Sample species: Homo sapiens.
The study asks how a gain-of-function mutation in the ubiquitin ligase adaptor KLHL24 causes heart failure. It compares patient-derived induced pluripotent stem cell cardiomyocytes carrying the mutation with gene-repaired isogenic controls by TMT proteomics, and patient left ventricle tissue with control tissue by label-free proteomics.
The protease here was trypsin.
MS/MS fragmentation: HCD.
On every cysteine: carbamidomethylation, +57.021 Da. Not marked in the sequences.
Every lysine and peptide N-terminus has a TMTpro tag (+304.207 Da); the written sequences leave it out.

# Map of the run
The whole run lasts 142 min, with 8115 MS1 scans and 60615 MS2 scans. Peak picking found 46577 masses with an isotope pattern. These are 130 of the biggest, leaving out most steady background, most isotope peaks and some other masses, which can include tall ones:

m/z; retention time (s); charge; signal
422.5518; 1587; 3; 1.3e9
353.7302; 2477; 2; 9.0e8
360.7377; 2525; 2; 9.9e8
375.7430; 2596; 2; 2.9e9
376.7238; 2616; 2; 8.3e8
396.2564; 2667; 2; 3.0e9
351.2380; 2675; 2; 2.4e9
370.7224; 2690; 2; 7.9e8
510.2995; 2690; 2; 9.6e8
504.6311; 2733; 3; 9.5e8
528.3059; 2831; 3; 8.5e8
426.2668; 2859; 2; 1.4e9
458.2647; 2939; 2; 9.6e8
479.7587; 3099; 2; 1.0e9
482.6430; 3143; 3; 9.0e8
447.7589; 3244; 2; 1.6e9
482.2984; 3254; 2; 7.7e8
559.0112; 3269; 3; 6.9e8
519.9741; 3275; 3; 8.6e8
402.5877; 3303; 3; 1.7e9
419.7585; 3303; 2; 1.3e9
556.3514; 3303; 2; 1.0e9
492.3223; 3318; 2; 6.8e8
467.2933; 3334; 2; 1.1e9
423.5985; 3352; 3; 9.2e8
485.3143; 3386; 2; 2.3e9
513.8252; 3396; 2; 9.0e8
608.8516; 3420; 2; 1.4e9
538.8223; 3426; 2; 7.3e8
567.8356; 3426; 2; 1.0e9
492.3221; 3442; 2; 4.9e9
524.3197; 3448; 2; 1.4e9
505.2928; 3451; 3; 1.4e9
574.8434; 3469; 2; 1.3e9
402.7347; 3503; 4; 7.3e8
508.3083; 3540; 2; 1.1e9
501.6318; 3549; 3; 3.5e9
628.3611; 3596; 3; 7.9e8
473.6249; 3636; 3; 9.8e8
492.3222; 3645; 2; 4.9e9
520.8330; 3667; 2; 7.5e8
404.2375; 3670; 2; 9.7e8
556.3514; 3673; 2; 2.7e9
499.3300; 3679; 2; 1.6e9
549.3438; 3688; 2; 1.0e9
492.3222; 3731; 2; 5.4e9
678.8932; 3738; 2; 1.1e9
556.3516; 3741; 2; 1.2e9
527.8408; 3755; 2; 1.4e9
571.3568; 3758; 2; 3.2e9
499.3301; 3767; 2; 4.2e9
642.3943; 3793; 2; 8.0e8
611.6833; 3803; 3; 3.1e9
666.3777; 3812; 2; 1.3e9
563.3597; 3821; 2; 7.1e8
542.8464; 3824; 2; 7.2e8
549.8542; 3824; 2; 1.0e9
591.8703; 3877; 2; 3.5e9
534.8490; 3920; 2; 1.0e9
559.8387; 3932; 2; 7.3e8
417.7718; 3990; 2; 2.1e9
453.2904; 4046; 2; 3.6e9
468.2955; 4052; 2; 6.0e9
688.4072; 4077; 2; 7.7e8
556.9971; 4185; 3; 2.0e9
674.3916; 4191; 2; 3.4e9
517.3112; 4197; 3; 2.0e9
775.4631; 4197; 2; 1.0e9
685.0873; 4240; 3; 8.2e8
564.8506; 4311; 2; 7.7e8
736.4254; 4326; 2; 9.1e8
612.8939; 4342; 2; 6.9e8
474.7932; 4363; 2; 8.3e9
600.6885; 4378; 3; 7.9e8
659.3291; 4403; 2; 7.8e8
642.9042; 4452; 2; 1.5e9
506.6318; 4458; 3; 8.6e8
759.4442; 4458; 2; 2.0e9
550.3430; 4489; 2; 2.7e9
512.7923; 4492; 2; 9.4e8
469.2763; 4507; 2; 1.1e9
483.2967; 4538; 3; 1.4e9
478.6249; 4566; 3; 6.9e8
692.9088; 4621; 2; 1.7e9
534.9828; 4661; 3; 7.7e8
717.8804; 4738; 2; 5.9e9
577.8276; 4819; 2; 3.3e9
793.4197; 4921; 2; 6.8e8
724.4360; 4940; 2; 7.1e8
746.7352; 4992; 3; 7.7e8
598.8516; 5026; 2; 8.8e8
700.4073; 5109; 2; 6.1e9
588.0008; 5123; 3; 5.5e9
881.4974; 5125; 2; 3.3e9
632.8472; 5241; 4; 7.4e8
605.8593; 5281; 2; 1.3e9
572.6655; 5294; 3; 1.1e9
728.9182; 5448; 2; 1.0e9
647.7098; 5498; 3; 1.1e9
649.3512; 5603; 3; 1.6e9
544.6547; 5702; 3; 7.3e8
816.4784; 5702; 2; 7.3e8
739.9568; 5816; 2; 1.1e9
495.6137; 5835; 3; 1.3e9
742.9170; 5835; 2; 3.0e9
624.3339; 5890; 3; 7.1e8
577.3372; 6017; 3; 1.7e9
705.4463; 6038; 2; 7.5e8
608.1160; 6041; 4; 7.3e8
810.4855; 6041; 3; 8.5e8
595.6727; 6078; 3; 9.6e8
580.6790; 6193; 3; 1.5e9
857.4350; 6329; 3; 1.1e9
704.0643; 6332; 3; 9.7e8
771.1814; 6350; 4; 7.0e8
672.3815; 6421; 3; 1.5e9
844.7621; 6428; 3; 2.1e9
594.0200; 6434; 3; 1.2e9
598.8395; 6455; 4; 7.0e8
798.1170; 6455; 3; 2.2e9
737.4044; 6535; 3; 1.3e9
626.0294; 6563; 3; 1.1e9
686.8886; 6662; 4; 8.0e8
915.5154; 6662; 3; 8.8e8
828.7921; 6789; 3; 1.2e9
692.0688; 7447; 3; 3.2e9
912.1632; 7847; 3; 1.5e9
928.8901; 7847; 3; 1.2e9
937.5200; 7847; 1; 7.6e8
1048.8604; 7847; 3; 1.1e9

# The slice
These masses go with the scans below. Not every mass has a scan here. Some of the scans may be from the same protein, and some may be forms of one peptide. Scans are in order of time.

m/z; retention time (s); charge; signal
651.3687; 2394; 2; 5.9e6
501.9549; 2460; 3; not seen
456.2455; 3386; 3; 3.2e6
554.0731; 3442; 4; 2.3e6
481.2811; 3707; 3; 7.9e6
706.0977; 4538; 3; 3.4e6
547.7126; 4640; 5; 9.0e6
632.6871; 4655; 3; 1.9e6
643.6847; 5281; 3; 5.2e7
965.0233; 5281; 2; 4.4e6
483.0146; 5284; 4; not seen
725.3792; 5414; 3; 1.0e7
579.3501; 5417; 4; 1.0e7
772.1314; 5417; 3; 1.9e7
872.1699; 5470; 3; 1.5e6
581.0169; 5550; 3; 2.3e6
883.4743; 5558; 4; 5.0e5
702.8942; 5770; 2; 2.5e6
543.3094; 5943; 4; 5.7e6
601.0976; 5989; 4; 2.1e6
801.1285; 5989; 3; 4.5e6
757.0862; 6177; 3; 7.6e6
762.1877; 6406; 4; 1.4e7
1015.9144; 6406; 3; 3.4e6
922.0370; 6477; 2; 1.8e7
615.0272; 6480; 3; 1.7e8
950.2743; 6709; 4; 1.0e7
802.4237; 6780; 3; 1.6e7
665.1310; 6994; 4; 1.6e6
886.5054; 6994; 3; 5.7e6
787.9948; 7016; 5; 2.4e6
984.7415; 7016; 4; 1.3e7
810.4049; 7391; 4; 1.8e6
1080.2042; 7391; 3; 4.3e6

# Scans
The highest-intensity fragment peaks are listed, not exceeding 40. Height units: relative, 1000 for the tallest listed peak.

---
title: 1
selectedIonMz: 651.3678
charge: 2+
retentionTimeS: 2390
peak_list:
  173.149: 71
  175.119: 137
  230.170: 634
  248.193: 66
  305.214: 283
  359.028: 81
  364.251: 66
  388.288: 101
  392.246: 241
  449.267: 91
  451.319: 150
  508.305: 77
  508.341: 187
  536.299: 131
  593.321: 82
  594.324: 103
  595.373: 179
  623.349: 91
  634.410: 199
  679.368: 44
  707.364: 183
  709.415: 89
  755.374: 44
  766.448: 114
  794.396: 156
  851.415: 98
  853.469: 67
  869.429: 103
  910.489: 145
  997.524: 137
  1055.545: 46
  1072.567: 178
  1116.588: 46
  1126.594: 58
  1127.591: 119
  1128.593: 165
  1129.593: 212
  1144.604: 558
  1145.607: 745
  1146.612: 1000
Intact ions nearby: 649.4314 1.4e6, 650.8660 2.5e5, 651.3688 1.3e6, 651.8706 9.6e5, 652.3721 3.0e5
First choice: SGSGNSGK [very strong]
Protein: ATP-dependent clpX-like chaperone, mitochondrial (CLPX, O76031)
Matched peaks: 451.319 is y1; 508.341 is y2; 595.373 is y3; 709.415 is y4; 853.469 is y6; 910.489 is y7; 392.246 is b1; 449.267 is b2; 536.299 is b3; 593.321 is b4; 707.364 is b5; 794.396 is b6; 851.415 is b7; 364.251 is a1; 508.305 is a3; 679.368 is a5; 305.214 is tag ion

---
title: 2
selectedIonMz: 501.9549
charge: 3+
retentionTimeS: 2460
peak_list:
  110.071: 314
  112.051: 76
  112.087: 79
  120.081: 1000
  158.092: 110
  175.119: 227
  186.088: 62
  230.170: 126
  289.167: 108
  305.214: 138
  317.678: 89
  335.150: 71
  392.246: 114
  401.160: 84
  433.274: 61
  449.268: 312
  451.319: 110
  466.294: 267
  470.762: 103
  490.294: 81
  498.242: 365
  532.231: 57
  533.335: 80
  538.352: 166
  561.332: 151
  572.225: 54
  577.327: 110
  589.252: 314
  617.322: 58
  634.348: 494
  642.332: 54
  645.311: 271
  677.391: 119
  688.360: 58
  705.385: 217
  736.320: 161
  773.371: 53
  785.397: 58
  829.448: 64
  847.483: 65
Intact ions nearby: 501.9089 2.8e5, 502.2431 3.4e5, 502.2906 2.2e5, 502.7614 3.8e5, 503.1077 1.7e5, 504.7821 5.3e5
First choice: QGAPGNHSK [very strong]
Protein: PDZ domain-containing protein 2 (PDZD2, O15018)
Matched peaks: 451.319 is y1; 538.352 is y2; 433.274 is b1; 490.294 is b2; 561.332 is b3; 829.448 is b6; 533.335 is a3; 110.071 is H immonium; 305.214 is tag ion

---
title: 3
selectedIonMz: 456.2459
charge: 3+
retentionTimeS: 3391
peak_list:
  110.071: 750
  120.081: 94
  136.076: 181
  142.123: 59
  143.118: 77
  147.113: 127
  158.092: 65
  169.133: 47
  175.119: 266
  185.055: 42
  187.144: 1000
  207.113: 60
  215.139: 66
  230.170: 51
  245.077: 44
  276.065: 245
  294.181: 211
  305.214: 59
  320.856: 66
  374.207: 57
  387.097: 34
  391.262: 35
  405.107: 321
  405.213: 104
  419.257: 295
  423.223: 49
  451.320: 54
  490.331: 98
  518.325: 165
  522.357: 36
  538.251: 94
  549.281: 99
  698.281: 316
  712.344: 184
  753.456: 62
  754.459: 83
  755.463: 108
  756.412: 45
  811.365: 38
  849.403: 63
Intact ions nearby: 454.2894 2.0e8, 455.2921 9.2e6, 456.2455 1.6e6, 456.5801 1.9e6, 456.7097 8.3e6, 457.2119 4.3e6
First choice: NVHYCTLR [very strong]
Protein: Negative elongation factor B (NELFB, Q8WX92)
Matched peaks: 175.119 is y1; 549.281 is y4; 712.344 is y5; 849.403 is y6; 419.257 is b1; 518.325 is b2; 158.092 is y1-NH3; 391.262 is a1; 490.331 is a2; 110.071 is H immonium; 136.076 is Y immonium; 305.214 is tag ion

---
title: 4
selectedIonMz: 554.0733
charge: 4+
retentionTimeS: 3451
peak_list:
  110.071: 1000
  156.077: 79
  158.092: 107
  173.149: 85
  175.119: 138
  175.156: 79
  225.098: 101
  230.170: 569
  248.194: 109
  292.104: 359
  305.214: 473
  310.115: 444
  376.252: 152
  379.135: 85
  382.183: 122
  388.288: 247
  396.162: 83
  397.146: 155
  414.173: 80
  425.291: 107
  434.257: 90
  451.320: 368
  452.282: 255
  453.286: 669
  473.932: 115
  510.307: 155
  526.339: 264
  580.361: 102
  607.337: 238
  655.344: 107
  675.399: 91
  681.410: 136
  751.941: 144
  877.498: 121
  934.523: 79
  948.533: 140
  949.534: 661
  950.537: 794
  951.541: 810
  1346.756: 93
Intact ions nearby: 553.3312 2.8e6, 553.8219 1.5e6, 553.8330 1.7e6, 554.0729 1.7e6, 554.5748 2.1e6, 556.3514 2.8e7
First choice: SSQHKQDLTEK [very strong]
Protein: Cytoskeleton-associated protein 4 (CKAP4, Q07065)
Matched peaks: 451.320 is y1; 580.361 is y2; 681.410 is y3; 607.337 is b3; 473.932 is b7^3; 110.071 is H immonium; 305.214 is tag ion

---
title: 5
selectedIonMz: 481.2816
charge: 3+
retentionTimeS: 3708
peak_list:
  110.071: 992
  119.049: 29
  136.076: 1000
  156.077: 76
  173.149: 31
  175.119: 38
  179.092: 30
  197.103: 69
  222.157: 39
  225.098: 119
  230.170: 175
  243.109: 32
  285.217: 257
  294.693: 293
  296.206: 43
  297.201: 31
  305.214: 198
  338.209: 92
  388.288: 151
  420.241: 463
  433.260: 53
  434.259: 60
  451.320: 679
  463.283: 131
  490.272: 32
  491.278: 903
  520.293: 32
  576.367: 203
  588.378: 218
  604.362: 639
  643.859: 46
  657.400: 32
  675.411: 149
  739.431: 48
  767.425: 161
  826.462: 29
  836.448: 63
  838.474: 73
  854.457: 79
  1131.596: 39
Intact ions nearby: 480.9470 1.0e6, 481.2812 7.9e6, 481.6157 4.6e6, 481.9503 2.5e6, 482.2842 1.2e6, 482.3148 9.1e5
First choice: DAIYSHK [very strong]
Protein: Zinc finger CCCH-type antiviral protein 1 (ZC3HAV1, Q7Z2W4)
Matched peaks: 451.320 is y1; 588.378 is y2; 294.693 is y2^2; 675.411 is y3; 338.209 is y3^2; 838.474 is y4; 420.241 is b1; 491.278 is b2; 604.362 is b3; 767.425 is b4; 854.457 is b5; 657.400 is y3-H2O; 836.448 is b5-H2O; 463.283 is a2; 576.367 is a3; 739.431 is a4; 826.462 is a5; 197.103 is int. SH-CO; 225.098 is int. SH; 110.071 is H immonium; 136.076 is Y immonium; 305.214 is tag ion

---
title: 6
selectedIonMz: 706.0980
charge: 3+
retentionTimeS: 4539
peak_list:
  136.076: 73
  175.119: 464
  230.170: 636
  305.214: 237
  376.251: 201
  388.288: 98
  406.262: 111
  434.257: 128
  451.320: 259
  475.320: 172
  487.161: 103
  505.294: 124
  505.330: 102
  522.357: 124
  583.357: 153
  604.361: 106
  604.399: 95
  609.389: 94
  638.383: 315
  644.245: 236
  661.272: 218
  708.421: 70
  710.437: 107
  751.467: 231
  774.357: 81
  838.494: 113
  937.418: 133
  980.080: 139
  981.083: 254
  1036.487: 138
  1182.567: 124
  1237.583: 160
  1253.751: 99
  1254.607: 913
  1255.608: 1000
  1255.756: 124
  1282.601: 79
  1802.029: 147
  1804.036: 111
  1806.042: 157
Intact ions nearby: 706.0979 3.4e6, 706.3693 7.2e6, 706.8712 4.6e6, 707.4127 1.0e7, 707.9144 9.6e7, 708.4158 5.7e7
First choice: EAVKEIQTSAK [very strong]
Protein: Cytoskeleton-associated protein 4 (CKAP4, Q07065)
Matched peaks: 451.320 is y1; 522.357 is y2; 609.389 is y3; 710.437 is y4; 838.494 is y5; 434.257 is b1; 505.294 is b2; 604.361 is b3; 583.357 is b5^2; 505.330 is y2-NH3; 406.262 is a1; 305.214 is tag ion
Probably co-isolated: AVYLPNCDR, charge 2, m/z 706.37; its peaks: 175.119 is y1; 475.320 is b2; 638.383 is b3; 661.272 is y5; 751.467 is b4; 774.357 is y6; 937.418 is y7; 1036.487 is y8

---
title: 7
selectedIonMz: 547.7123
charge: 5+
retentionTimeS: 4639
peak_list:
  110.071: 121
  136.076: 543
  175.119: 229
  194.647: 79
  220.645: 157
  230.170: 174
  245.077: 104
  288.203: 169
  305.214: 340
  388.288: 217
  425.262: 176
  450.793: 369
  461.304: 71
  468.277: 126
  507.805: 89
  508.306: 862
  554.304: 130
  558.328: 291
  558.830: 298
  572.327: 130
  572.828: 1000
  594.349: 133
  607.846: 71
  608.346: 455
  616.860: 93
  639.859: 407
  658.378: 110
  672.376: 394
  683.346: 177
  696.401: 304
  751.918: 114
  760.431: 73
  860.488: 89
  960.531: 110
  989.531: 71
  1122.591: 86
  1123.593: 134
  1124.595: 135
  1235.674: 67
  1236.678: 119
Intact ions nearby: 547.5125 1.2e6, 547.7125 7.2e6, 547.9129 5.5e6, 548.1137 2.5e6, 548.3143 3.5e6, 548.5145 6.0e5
First choice: YKDEAQLYKEEHLR [very strong]
Protein: Exocyst complex component 3 (EXOC3, O60645)
Matched peaks: 175.119 is y1; 288.203 is y2; 425.262 is y3; 554.304 is y4; 683.346 is y5; 558.328 is y6^2; 639.859 is y7^2; 696.401 is y8^2; 760.431 is y9^2; 468.277 is b1; 450.793 is b2^2; 508.306 is b3^2; 572.828 is b4^2; 608.346 is b5^2; 672.376 is b6^2; 751.918 is y9-NH3^2; 245.077 is int. DE; 110.071 is H immonium; 136.076 is Y immonium; 305.214 is tag ion; 558.830 is y6^2 13C

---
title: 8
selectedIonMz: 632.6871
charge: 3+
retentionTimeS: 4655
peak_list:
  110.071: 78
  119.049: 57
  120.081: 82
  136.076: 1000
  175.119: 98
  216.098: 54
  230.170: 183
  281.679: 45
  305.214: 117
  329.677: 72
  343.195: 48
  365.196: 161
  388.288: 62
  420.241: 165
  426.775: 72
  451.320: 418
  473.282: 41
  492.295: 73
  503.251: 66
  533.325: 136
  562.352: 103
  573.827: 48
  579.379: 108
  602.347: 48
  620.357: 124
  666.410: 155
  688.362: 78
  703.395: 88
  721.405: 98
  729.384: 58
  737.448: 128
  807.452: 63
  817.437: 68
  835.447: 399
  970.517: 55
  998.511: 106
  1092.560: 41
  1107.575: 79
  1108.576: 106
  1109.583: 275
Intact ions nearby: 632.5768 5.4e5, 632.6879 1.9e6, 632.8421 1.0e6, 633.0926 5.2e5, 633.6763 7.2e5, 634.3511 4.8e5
First choice: HSEAFEALQQK [very strong]
Protein: Cytoskeleton-associated protein 4 (CKAP4, Q07065)
Matched peaks: 451.320 is y1; 579.379 is y2; 329.677 is b3^2; 729.384 is b4; 365.196 is b4^2; 503.251 is b6^2; 562.352 is y2-NH3; 281.679 is y2-NH3^2; 110.071 is H immonium; 120.081 is F immonium; 305.214 is tag ion
Probably co-isolated: DISTNYYASQK, charge 3, m/z 633.34; its peaks: 533.325 is b2; 620.357 is b3; 666.410 is y3; 721.405 is b4; 737.448 is y4; 835.447 is b5; 998.511 is b6

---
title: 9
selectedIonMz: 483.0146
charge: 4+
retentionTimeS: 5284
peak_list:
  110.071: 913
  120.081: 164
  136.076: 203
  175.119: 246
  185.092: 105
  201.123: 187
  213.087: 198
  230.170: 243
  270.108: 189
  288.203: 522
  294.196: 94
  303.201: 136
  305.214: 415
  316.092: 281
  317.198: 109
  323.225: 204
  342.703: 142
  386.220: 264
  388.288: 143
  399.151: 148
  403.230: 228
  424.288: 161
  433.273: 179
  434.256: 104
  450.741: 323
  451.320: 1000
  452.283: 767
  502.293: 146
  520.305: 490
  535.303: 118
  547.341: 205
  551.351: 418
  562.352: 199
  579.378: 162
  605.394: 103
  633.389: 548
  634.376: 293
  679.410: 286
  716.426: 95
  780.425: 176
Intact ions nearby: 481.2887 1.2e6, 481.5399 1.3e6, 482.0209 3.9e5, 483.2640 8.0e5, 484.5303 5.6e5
First choice: FVQCPDGELQK [very strong]
Protein: RuvB-like 2 (RUVBL2, Q9Y230)
Matched peaks: 451.320 is y1; 579.378 is y2; 452.283 is b1; 551.351 is b2; 679.410 is b3; 562.352 is y2-NH3; 424.288 is a1; 270.108 is int. PDG; 399.151 is int. PDGE; 120.081 is F immonium; 305.214 is tag ion

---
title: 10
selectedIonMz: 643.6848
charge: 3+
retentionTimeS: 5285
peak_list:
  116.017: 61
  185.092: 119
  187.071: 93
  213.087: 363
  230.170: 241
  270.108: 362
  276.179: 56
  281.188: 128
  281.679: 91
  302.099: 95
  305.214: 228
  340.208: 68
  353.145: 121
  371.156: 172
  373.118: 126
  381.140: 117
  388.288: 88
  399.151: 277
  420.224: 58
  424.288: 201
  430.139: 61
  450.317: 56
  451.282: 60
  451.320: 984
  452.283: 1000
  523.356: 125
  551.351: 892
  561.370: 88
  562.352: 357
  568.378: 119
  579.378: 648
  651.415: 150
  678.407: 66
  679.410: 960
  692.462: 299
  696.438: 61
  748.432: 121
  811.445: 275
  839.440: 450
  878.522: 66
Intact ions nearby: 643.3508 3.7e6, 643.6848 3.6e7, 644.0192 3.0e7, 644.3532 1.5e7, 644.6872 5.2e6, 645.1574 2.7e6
The same neutral mass as scan 9, in a different charge state and at about the same time. The peaks in common include that scan's b1, b2, b3, y1 and y2.
First choice: FVQCPDGELQK [very strong]
Protein: RuvB-like 2 (RUVBL2, Q9Y230)
Matched peaks: 451.320 is y1; 579.378 is y2; 692.462 is y3; 878.522 is y5; 452.283 is b1; 551.351 is b2; 679.410 is b3; 839.440 is b4; 561.370 is y2-H2O; 562.352 is y2-NH3; 281.679 is y2-NH3^2; 424.288 is a1; 523.356 is a2; 651.415 is a3; 811.445 is a4; 185.092 is int. PD-CO; 187.071 is int. GE; 213.087 is int. PD; 270.108 is int. PDG; 302.099 is int. DGE; 373.118 is int. CPD; 399.151 is int. PDGE; 430.139 is int. CPDG; 305.214 is tag ion

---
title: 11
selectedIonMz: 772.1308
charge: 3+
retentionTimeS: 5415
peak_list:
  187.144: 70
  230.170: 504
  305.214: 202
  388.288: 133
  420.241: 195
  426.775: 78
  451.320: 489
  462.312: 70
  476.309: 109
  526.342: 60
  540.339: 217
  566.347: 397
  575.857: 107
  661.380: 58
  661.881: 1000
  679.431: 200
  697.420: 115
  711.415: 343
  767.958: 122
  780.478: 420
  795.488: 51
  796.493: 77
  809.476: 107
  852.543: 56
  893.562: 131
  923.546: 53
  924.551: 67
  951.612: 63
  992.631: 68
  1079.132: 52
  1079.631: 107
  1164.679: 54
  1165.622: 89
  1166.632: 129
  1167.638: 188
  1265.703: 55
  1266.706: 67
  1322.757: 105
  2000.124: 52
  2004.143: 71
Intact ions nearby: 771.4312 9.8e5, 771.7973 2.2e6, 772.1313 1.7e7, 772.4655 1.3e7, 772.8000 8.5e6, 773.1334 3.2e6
First choice: DKVQAGDVITIDK [very strong]
Protein: RuvB-like 2 (RUVBL2, Q9Y230)
Matched peaks: 451.320 is y1; 566.347 is y2; 679.431 is y3; 780.478 is y4; 893.562 is y5; 992.631 is y6; 1164.679 is y8; 420.241 is b1; 852.543 is b2; 426.775 is b2^2; 951.612 is b3; 476.309 is b3^2; 540.339 is b4^2; 575.857 is b5^2; 1322.757 is b7; 661.881 is b7^2; 711.415 is b8^2; 767.958 is b9^2; 809.476 is b10-H2O^2; 305.214 is tag ion

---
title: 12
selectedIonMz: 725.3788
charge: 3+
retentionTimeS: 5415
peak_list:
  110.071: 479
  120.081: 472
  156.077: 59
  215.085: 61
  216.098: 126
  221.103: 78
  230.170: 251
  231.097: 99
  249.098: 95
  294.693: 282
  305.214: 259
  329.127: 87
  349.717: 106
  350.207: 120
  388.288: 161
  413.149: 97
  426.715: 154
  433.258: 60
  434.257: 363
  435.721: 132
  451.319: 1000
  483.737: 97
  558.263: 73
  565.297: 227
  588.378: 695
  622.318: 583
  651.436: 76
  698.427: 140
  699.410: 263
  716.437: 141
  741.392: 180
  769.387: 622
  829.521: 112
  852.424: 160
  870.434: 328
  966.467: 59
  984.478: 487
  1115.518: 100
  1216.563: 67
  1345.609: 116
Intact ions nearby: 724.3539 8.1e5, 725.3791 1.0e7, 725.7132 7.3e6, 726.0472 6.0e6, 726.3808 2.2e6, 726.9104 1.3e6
First choice: EMGFTNMTEIQHK [very strong]
Protein: ATP-dependent RNA helicase DDX18 (DDX18, Q9NVP1)
Matched peaks: 451.319 is y1; 588.378 is y2; 294.693 is y2^2; 716.437 is y3; 829.521 is y4; 434.257 is b1; 565.297 is b2; 622.318 is b3; 769.387 is b4; 870.434 is b5; 984.478 is b6; 1115.518 is b7; 1216.563 is b8; 1345.609 is b9; 698.427 is y3-H2O; 699.410 is y3-NH3; 350.207 is y3-NH3^2; 852.424 is b5-H2O; 966.467 is b6-H2O; 741.392 is a4; 216.098 is int. TN; 231.097 is int. TE; 110.071 is H immonium; 120.081 is F immonium; 305.214 is tag ion

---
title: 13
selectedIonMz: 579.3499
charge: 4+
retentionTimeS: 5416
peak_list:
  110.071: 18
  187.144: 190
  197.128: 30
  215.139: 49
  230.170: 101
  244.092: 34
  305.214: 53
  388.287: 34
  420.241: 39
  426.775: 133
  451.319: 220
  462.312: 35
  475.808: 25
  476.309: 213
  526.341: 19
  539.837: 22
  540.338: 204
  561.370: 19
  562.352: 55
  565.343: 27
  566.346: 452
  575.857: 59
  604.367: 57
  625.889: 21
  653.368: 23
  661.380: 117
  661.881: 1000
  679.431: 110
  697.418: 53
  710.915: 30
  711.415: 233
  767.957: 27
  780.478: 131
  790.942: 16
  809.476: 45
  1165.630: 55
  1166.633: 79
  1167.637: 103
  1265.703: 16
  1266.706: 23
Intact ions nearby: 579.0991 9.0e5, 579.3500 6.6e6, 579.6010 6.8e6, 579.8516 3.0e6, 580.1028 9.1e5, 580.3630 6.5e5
The same neutral mass as scan 11, in a different charge state and at about the same time. Recurring here: scan 11's b5^2, b7^2, b8^2, b9^2, y1, y2, y3 and y4.
First choice: DKVQAGDVITIDK [very strong]
Protein: RuvB-like 2 (RUVBL2, Q9Y230)
Matched peaks: 451.319 is y1; 566.346 is y2; 679.431 is y3; 780.478 is y4; 420.241 is b1; 426.775 is b2^2; 476.309 is b3^2; 540.338 is b4^2; 575.857 is b5^2; 604.367 is b6^2; 661.881 is b7^2; 711.415 is b8^2; 767.957 is b9^2; 653.368 is b7-NH3^2; 809.476 is b10-H2O^2; 187.144 is int. IT-CO; 197.128 is int. IT-H2O; 215.139 is int. IT; 244.092 is int. AGD; 305.214 is tag ion

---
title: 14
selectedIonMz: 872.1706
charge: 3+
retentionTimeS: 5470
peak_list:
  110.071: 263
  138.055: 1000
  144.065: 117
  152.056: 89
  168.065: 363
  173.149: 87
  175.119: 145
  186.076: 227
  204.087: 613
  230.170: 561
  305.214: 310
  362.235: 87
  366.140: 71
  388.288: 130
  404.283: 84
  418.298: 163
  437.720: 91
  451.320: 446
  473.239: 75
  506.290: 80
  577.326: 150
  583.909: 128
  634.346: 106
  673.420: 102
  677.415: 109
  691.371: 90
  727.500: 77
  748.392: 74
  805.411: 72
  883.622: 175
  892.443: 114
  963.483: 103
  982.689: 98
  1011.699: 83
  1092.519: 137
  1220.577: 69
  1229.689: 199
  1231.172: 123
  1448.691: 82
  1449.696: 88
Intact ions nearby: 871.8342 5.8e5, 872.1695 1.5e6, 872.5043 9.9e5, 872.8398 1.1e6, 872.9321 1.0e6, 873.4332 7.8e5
First choice: GSGAGGGGSAEQLDALVKK [very strong]
Protein: Glutaredoxin-related protein 5, mitochondrial (GLRX5, Q86SX6)
Matched peaks: 451.320 is y1; 883.622 is y2; 982.689 is y3; 583.909 is y5^2; 362.235 is b1; 506.290 is b3; 577.326 is b4; 634.346 is b5; 691.371 is b6; 748.392 is b7; 805.411 is b8; 892.443 is b9; 963.483 is b10; 1092.519 is b11; 1220.577 is b12; 1448.691 is b14; 305.214 is tag ion; 1449.696 is b14 13C

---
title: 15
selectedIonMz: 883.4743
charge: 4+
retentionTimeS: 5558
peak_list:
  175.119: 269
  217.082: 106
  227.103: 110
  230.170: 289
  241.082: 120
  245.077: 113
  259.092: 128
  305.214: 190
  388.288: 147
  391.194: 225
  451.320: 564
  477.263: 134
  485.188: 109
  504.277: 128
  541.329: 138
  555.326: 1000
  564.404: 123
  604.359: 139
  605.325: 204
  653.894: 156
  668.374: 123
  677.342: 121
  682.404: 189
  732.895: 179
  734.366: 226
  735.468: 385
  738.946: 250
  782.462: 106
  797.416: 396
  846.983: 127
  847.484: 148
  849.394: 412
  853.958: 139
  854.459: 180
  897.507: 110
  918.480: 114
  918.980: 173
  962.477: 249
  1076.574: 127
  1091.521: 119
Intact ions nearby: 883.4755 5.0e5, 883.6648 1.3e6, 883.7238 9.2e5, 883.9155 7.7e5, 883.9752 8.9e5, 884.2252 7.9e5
First choice: QKPMNVGLSETQN[Deamidated]GGMSQEAVGNIK [moderate]
Protein: ATP-dependent RNA helicase DDX18 (DDX18, Q9NVP1), if the peptide is right
Matched peaks: 451.320 is y1; 564.404 is y2; 735.468 is y4; 604.359 is b5^2; 653.894 is b6^2; 682.404 is b7^2; 738.946 is b8^2; 782.462 is b9^2; 846.983 is b10^2; 897.507 is b11^2; 305.214 is tag ion; 847.484 is b10^2 13C

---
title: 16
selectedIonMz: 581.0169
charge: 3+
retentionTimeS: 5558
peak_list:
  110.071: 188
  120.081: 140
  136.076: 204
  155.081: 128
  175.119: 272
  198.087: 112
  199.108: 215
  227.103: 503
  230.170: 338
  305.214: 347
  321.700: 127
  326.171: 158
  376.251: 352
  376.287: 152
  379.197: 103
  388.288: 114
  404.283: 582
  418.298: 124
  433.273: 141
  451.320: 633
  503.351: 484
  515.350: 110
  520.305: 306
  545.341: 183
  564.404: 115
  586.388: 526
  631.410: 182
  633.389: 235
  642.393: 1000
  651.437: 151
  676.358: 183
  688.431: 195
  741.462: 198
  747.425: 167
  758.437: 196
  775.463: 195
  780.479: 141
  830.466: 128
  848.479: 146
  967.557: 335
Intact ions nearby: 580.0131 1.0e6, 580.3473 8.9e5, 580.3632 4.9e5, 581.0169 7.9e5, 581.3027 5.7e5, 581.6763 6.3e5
First choice: QSINTIESLK [very strong]
Protein: Exocyst complex component 3 (EXOC3, O60645)
Matched peaks: 451.320 is y1; 564.404 is y2; 651.437 is y3; 780.479 is y4; 433.273 is b1; 520.305 is b2; 633.389 is b3; 747.425 is b4; 848.479 is b5; 830.466 is b5-H2O; 305.214 is tag ion

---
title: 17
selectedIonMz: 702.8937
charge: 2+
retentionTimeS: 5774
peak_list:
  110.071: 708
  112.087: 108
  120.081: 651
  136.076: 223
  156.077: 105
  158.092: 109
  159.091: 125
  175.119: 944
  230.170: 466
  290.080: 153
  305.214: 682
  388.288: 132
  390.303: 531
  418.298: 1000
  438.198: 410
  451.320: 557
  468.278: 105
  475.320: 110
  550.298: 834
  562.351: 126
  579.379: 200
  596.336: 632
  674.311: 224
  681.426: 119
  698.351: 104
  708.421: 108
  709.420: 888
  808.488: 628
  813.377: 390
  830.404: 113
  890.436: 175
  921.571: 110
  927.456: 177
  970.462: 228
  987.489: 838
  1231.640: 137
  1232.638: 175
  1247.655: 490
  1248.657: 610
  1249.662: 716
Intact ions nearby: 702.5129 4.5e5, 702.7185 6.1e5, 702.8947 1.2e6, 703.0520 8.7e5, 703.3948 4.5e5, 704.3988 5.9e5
First choice: LPPQDFLDR [very strong]
Protein: Cytoskeleton-associated protein 4 (CKAP4, Q07065)
Matched peaks: 175.119 is y1; 550.298 is y4; 890.436 is y7; 987.489 is y8; 418.298 is b1; 158.092 is y1-NH3; 970.462 is y8-NH3; 390.303 is a1; 438.198 is int. PPQD; 698.351 is int. PPQDFL; 112.087 is R-NH3 immonium; 120.081 is F immonium; 305.214 is tag ion
Probably co-isolated: YGALVICETSEQK, charge 3, m/z 702.72; its peaks: 451.320 is y1; 579.379 is y2; 596.336 is b3; 708.421 is y3; 709.420 is b4; 808.488 is b5; 921.571 is b6

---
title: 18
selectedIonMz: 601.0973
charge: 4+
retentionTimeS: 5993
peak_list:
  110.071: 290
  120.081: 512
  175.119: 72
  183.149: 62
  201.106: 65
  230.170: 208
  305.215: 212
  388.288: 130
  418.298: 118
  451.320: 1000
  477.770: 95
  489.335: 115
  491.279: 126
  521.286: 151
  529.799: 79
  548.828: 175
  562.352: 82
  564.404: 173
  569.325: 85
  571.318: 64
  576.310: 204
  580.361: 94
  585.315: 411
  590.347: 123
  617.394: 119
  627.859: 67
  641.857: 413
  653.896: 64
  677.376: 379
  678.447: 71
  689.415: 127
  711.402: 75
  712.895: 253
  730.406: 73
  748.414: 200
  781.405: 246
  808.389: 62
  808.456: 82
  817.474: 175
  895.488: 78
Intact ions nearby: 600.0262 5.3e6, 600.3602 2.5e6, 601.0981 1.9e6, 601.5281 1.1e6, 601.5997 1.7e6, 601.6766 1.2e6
First choice: DAVVQHSQLAAAVENLK [very strong]
Protein: Exocyst complex component 3 (EXOC3, O60645)
Matched peaks: 451.320 is y1; 564.404 is y2; 678.447 is y3; 491.279 is b2; 590.347 is b3; 689.415 is b4; 817.474 is b5; 477.770 is b6^2; 521.286 is b7^2; 585.315 is b8^2; 641.857 is b9^2; 677.376 is b10^2; 712.895 is b11^2; 748.414 is b12^2; 576.310 is b8-H2O^2; 562.352 is a3; 110.071 is H immonium; 305.215 is tag ion

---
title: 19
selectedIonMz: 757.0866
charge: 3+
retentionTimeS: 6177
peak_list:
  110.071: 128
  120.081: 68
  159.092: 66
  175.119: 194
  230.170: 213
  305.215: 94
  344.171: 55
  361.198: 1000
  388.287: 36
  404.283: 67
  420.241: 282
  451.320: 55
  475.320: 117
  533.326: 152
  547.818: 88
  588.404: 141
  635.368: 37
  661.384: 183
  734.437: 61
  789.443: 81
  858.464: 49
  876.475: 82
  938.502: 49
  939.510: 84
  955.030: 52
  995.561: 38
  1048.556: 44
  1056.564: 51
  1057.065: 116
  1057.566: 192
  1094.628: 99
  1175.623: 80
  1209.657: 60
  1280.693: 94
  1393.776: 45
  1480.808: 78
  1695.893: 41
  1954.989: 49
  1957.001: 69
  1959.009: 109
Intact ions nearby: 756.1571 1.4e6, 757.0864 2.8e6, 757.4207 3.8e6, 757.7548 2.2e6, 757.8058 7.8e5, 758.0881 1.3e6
First choice: DIQQSLADVSKDWR [very strong]
Protein: Exocyst complex component 3 (EXOC3, O60645)
Matched peaks: 175.119 is y1; 361.198 is y2; 995.561 is y5; 1094.628 is y6; 547.818 is y6^2; 1209.657 is y7; 1280.693 is y8; 1393.776 is y9; 1480.808 is y10; 420.241 is b1; 533.326 is b2; 661.384 is b3; 789.443 is b4; 876.475 is b5; 1175.623 is b8; 955.030 is b12^2; 344.171 is y2-NH3; 858.464 is b5-H2O; 635.368 is int. SKD; 734.437 is int. DVSK; 159.092 is W immonium; 305.215 is tag ion

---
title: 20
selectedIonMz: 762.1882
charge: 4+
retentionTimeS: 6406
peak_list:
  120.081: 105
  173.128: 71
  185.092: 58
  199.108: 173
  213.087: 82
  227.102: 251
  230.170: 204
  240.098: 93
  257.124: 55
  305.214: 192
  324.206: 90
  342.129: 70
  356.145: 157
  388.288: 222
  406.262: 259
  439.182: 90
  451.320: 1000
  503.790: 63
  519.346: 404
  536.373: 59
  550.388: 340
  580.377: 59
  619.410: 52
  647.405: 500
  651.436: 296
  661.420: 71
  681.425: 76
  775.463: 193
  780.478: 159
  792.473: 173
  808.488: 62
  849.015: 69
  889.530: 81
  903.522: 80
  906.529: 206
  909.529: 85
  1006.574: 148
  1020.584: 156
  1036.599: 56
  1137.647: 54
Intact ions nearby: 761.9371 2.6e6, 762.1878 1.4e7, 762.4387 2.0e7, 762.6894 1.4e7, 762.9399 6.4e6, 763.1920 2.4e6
First choice: TLQQQTFKIDIDPEETVK [very strong]
Protein: UV excision repair protein RAD23 homolog B (RAD23B, P54727)
Matched peaks: 451.320 is y1; 550.388 is y2; 651.436 is y3; 780.478 is y4; 909.529 is y5; 1006.574 is y6; 503.790 is y6^2; 406.262 is b1; 519.346 is b2; 647.405 is b3; 775.463 is b4; 903.522 is b5; 792.473 is b8^2; 849.015 is b9^2; 906.529 is b10^2; 1020.584 is b12^2; 619.410 is a3; 185.092 is int. DP-CO; 199.108 is int. PE-CO; 213.087 is int. DP; 227.102 is int. PE; 257.124 is int. QQ; 342.129 is int. DPE; 356.145 is int. PEE; 580.377 is int. FK; 661.420 is int. KID; 681.425 is int. TFK; 808.488 is int. FKID; 120.081 is F immonium; 305.214 is tag ion

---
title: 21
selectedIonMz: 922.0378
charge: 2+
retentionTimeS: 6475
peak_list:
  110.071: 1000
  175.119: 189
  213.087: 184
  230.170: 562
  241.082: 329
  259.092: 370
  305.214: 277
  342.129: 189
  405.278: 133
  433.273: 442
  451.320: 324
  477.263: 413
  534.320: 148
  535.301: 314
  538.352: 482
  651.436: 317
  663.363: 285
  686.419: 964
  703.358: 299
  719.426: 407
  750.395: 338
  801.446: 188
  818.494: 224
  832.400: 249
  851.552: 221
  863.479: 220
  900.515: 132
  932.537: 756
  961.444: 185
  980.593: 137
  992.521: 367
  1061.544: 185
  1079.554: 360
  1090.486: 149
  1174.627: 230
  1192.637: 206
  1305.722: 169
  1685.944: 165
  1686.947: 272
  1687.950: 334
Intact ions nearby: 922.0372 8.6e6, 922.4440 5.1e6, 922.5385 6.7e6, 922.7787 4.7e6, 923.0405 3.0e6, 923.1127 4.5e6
First choice: QTESLESLLSK [very strong]
Protein: Cytoskeleton-associated protein 4 (CKAP4, Q07065)
Matched peaks: 451.320 is y1; 538.352 is y2; 651.436 is y3; 851.552 is y5; 980.593 is y6; 433.273 is b1; 534.320 is b2; 663.363 is b3; 750.395 is b4; 863.479 is b5; 992.521 is b6; 1079.554 is b7; 1192.637 is b8; 1305.722 is b9; 1061.544 is b7-H2O; 1174.627 is b8-H2O; 405.278 is a1; 305.214 is tag ion

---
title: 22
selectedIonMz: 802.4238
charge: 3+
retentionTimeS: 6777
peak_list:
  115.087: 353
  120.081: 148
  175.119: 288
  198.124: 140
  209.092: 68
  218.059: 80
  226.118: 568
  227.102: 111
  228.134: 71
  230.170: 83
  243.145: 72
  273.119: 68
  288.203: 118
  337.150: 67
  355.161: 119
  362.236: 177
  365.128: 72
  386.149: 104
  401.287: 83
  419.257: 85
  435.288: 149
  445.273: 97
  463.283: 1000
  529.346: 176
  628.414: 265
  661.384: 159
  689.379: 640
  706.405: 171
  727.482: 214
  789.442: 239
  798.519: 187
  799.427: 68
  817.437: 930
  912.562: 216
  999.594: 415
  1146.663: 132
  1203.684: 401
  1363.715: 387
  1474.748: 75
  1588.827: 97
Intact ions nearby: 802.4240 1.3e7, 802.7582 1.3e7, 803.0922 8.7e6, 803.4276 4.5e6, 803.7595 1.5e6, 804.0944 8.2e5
First choice: GTPEQPQCGFSNAVVQILR [very strong]
Protein: Glutaredoxin-related protein 5, mitochondrial (GLRX5, Q86SX6)
Matched peaks: 175.119 is y1; 288.203 is y2; 401.287 is y3; 529.346 is y4; 628.414 is y5; 727.482 is y6; 798.519 is y7; 912.562 is y8; 999.594 is y9; 1146.663 is y10; 1203.684 is y11; 1363.715 is y12; 1588.827 is y14; 362.236 is b1; 463.283 is b2; 689.379 is b4; 817.437 is b5; 1474.748 is y13-NH3; 445.273 is b2-H2O; 799.427 is b5-H2O; 435.288 is a2; 661.384 is a4; 789.442 is a5; 198.124 is int. QP-CO; 209.092 is int. PE-H2O; 218.059 is int. CG; 226.118 is int. QP; 227.102 is int. PE; 228.134 is int. VQ; 273.119 is int. SNA; 337.150 is int. PEQ-H2O; 355.161 is int. PEQ; 365.128 is int. CGF; 386.149 is int. PQC; 120.081 is F immonium

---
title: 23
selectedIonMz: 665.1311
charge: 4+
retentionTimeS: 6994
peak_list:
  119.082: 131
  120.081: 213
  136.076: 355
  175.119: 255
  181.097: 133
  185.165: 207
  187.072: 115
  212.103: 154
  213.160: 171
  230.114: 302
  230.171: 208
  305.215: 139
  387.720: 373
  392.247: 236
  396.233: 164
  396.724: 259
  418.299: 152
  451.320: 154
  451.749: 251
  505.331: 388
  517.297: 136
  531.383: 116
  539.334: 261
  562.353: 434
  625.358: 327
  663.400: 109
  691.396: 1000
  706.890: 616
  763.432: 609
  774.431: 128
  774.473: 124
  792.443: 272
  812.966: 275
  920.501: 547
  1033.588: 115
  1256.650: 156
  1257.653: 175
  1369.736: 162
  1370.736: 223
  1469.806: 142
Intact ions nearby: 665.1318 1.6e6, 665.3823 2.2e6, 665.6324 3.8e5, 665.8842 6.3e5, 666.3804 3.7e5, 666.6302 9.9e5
First choice: SLGETQLVLYGDVEELKR [very strong]
Protein: Cytoskeleton-associated protein 4 (CKAP4, Q07065)
Matched peaks: 175.119 is y1; 539.334 is y6^2; 625.358 is y8^2; 706.890 is y9^2; 763.432 is y10^2; 812.966 is y11^2; 392.247 is b1; 505.331 is b2; 562.353 is b3; 691.396 is b4; 792.443 is b5; 920.501 is b6; 1033.588 is b7; 774.431 is b5-H2O; 663.400 is a4; 185.165 is int. LV-CO; 187.072 is int. GE; 212.103 is int. TQ-H2O; 213.160 is int. LV; 230.114 is int. TQ; 136.076 is Y immonium; 305.215 is tag ion

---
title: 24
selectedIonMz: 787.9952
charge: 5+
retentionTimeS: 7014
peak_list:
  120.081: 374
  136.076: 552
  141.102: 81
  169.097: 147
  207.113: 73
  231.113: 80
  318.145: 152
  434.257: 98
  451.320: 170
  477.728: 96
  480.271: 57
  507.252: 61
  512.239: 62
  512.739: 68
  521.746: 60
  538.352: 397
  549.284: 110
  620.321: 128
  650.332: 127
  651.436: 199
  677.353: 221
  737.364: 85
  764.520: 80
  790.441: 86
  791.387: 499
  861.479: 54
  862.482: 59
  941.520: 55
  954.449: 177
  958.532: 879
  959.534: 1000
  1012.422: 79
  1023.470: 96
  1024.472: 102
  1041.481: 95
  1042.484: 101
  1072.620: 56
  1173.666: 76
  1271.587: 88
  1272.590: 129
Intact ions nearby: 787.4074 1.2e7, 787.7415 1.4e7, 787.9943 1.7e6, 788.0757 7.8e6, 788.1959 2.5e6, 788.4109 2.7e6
First choice: ESESCDCLQGFQLTHSLGGGTGSGMGTLLISK [strong]
Protein: Tubulin beta-2A chain (TUBB2A, Q13885) (or a close relative)
Matched peaks: 451.320 is y1; 538.352 is y2; 651.436 is y3; 764.520 is y4; 434.257 is b1; 650.332 is b3; 737.364 is b4; 1012.422 is b6; 120.081 is F immonium
Probably co-isolated: EDAGNYSFTIPALGLSTSGR, charge 3, m/z 787.40; its peaks: 507.252 is y5; 549.284 is b2; 620.321 is b3; 677.353 is y7; 790.441 is y8; 791.387 is b5; 861.479 is y9; 954.449 is b6; 958.532 is y10; 1041.481 is b7

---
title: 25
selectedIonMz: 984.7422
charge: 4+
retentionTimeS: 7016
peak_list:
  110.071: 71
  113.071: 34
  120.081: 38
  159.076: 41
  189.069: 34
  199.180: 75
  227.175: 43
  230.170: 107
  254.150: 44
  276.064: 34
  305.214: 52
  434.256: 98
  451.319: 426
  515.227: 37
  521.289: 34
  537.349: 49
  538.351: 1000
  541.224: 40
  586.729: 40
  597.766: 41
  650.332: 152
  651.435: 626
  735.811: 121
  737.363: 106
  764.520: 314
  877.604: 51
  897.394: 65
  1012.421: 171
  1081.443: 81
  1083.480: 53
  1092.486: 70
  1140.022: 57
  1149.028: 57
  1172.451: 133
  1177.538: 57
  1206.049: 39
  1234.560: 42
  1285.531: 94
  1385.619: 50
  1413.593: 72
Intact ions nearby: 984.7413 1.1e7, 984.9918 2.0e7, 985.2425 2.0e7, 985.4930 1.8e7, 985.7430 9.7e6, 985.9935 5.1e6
Same neutral mass as scan 24, at another charge and at about the same time. Shared peaks include scan 24's b1, b3, b4, b6, y1, y2, y3 and y4.
First choice: ESESCDCLQGFQLTHSLGGGTGSGMGTLLISK [very strong]
Protein: Tubulin beta-2A chain (TUBB2A, Q13885) (or a close relative)
Matched peaks: 451.319 is y1; 538.351 is y2; 651.435 is y3; 764.520 is y4; 877.604 is y5; 434.256 is b1; 521.289 is b2; 650.332 is b3; 737.363 is b4; 897.394 is b5; 1012.421 is b6; 1172.451 is b7; 1285.531 is b8; 1413.593 is b9; 1092.486 is b16^2; 1149.028 is b17^2; 1177.538 is b18^2; 1206.049 is b19^2; 1234.560 is b20^2; 1385.619 is b24^2; 1083.480 is b16-H2O^2; 1140.022 is b17-H2O^2; 159.076 is int. GT; 189.069 is int. GM; 199.180 is int. LL-CO; 227.175 is int. LL; 276.064 is int. CD; 110.071 is H immonium; 120.081 is F immonium; 305.214 is tag ion

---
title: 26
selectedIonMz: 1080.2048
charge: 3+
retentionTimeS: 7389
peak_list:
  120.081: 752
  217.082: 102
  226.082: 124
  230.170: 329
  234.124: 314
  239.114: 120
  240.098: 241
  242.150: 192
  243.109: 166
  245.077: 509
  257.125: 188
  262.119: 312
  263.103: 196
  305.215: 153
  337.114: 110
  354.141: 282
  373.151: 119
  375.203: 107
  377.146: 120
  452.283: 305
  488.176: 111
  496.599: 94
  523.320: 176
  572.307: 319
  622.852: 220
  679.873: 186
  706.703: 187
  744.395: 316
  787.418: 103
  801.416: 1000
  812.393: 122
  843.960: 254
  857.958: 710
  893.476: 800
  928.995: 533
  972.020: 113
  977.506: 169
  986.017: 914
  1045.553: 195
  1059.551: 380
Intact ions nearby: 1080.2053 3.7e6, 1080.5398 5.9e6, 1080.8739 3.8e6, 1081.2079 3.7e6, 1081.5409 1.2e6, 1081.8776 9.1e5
First choice: FACEKNENLAANFLLQQNFDED [very strong]
Protein: UV excision repair protein RAD23 homolog B (RAD23B, P54727)
Matched peaks: 452.283 is b1; 523.320 is b2; 812.393 is b4; 622.852 is b5^2; 679.873 is b6^2; 744.395 is b7^2; 801.416 is b8^2; 857.958 is b9^2; 893.476 is b10^2; 928.995 is b11^2; 986.017 is b12^2; 1059.551 is b13^2; 245.077 is y2-H2O; 977.506 is b12-NH3^2; 234.124 is int. NF-CO; 242.150 is int. LQ; 243.109 is int. QN; 257.125 is int. QQ; 262.119 is int. NF; 263.103 is int. FD; 375.203 is int. NFL; 377.146 is int. NFD; 120.081 is F immonium; 305.215 is tag ion

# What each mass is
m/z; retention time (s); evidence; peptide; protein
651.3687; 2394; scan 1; SGSGNSGK; CLPX
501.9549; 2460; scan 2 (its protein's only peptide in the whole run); QGAPGNHSK; PDZD2 (rests on one peptide)
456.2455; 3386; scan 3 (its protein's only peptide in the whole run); NVHYCTLR; NELFB (rests on one peptide)
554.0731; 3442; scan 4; SSQHKQDLTEK; CKAP4
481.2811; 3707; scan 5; DAIYSHK; ZC3HAV1
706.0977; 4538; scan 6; EAVKEIQTSAK; CKAP4
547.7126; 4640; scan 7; YKDEAQLYKEEHLR; EXOC3
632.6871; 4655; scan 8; HSEAFEALQQK; CKAP4
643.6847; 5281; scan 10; FVQCPDGELQK; RUVBL2
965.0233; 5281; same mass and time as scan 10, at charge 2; FVQCPDGELQK; RUVBL2
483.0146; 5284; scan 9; FVQCPDGELQK; RUVBL2
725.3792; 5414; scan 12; EMGFTNMTEIQHK; DDX18
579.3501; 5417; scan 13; DKVQAGDVITIDK; RUVBL2
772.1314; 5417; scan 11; DKVQAGDVITIDK; RUVBL2
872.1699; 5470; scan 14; GSGAGGGGSAEQLDALVKK; GLRX5
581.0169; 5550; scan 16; QSINTIESLK; EXOC3
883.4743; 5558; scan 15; QKPMNVGLSETQN[Deamidated]GGMSQEAVGNIK (uncertain); DDX18, if the peptide is right
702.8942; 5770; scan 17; LPPQDFLDR; CKAP4
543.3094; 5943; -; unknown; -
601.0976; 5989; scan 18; DAVVQHSQLAAAVENLK; EXOC3
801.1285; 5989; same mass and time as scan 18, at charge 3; DAVVQHSQLAAAVENLK; EXOC3
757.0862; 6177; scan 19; DIQQSLADVSKDWR; EXOC3
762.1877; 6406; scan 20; TLQQQTFKIDIDPEETVK; RAD23B
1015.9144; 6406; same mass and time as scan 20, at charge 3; TLQQQTFKIDIDPEETVK; RAD23B
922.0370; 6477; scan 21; QTESLESLLSK; CKAP4
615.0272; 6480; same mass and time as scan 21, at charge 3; QTESLESLLSK; CKAP4
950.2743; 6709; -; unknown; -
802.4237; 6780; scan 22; GTPEQPQCGFSNAVVQILR; GLRX5
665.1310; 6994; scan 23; SLGETQLVLYGDVEELKR; CKAP4
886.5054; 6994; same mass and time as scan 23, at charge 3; SLGETQLVLYGDVEELKR; CKAP4
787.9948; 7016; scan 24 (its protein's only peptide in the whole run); ESESCDCLQGFQLTHSLGGGTGSGMGTLLISK; TUBB2A (or a close relative) (rests on one peptide)
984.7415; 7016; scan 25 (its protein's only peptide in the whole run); ESESCDCLQGFQLTHSLGGGTGSGMGTLLISK; TUBB2A (or a close relative) (rests on one peptide)
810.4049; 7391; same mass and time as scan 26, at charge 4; FACEKNENLAANFLLQQNFDED; RAD23B
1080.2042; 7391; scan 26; FACEKNENLAANFLLQQNFDED; RAD23B

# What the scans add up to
- Scans 4, 6, 8, 17, 21 and 23: 6 peptides of Cytoskeleton-associated protein 4 (CKAP4, Q07065). These scans cover residues 178-188, 291-301, 395-405, 430-440, 474-491 and 524-532 of its 602 residues.
- Scans 7, 16, 18 and 19: 4 peptides of Exocyst complex component 3 (EXOC3, O60645). These scans cover residues 74-97, 101-117 and 465-478 of its 745 residues.
- Scans 9, 10, 11 and 13: 2 peptides of RuvB-like 2 (RUVBL2, Q9Y230). These scans cover residues 185-197 and 224-234 of its 463 residues.
- Scans 14 and 22: 2 peptides of Glutaredoxin-related protein 5, mitochondrial (GLRX5, Q86SX6). These scans cover residues 33-51 and 60-78 of its 157 residues.
- Scans 20 and 26: 2 peptides of UV excision repair protein RAD23 homolog B (RAD23B, P54727). These scans cover residues 7-24 and 388-409 of its 409 residues.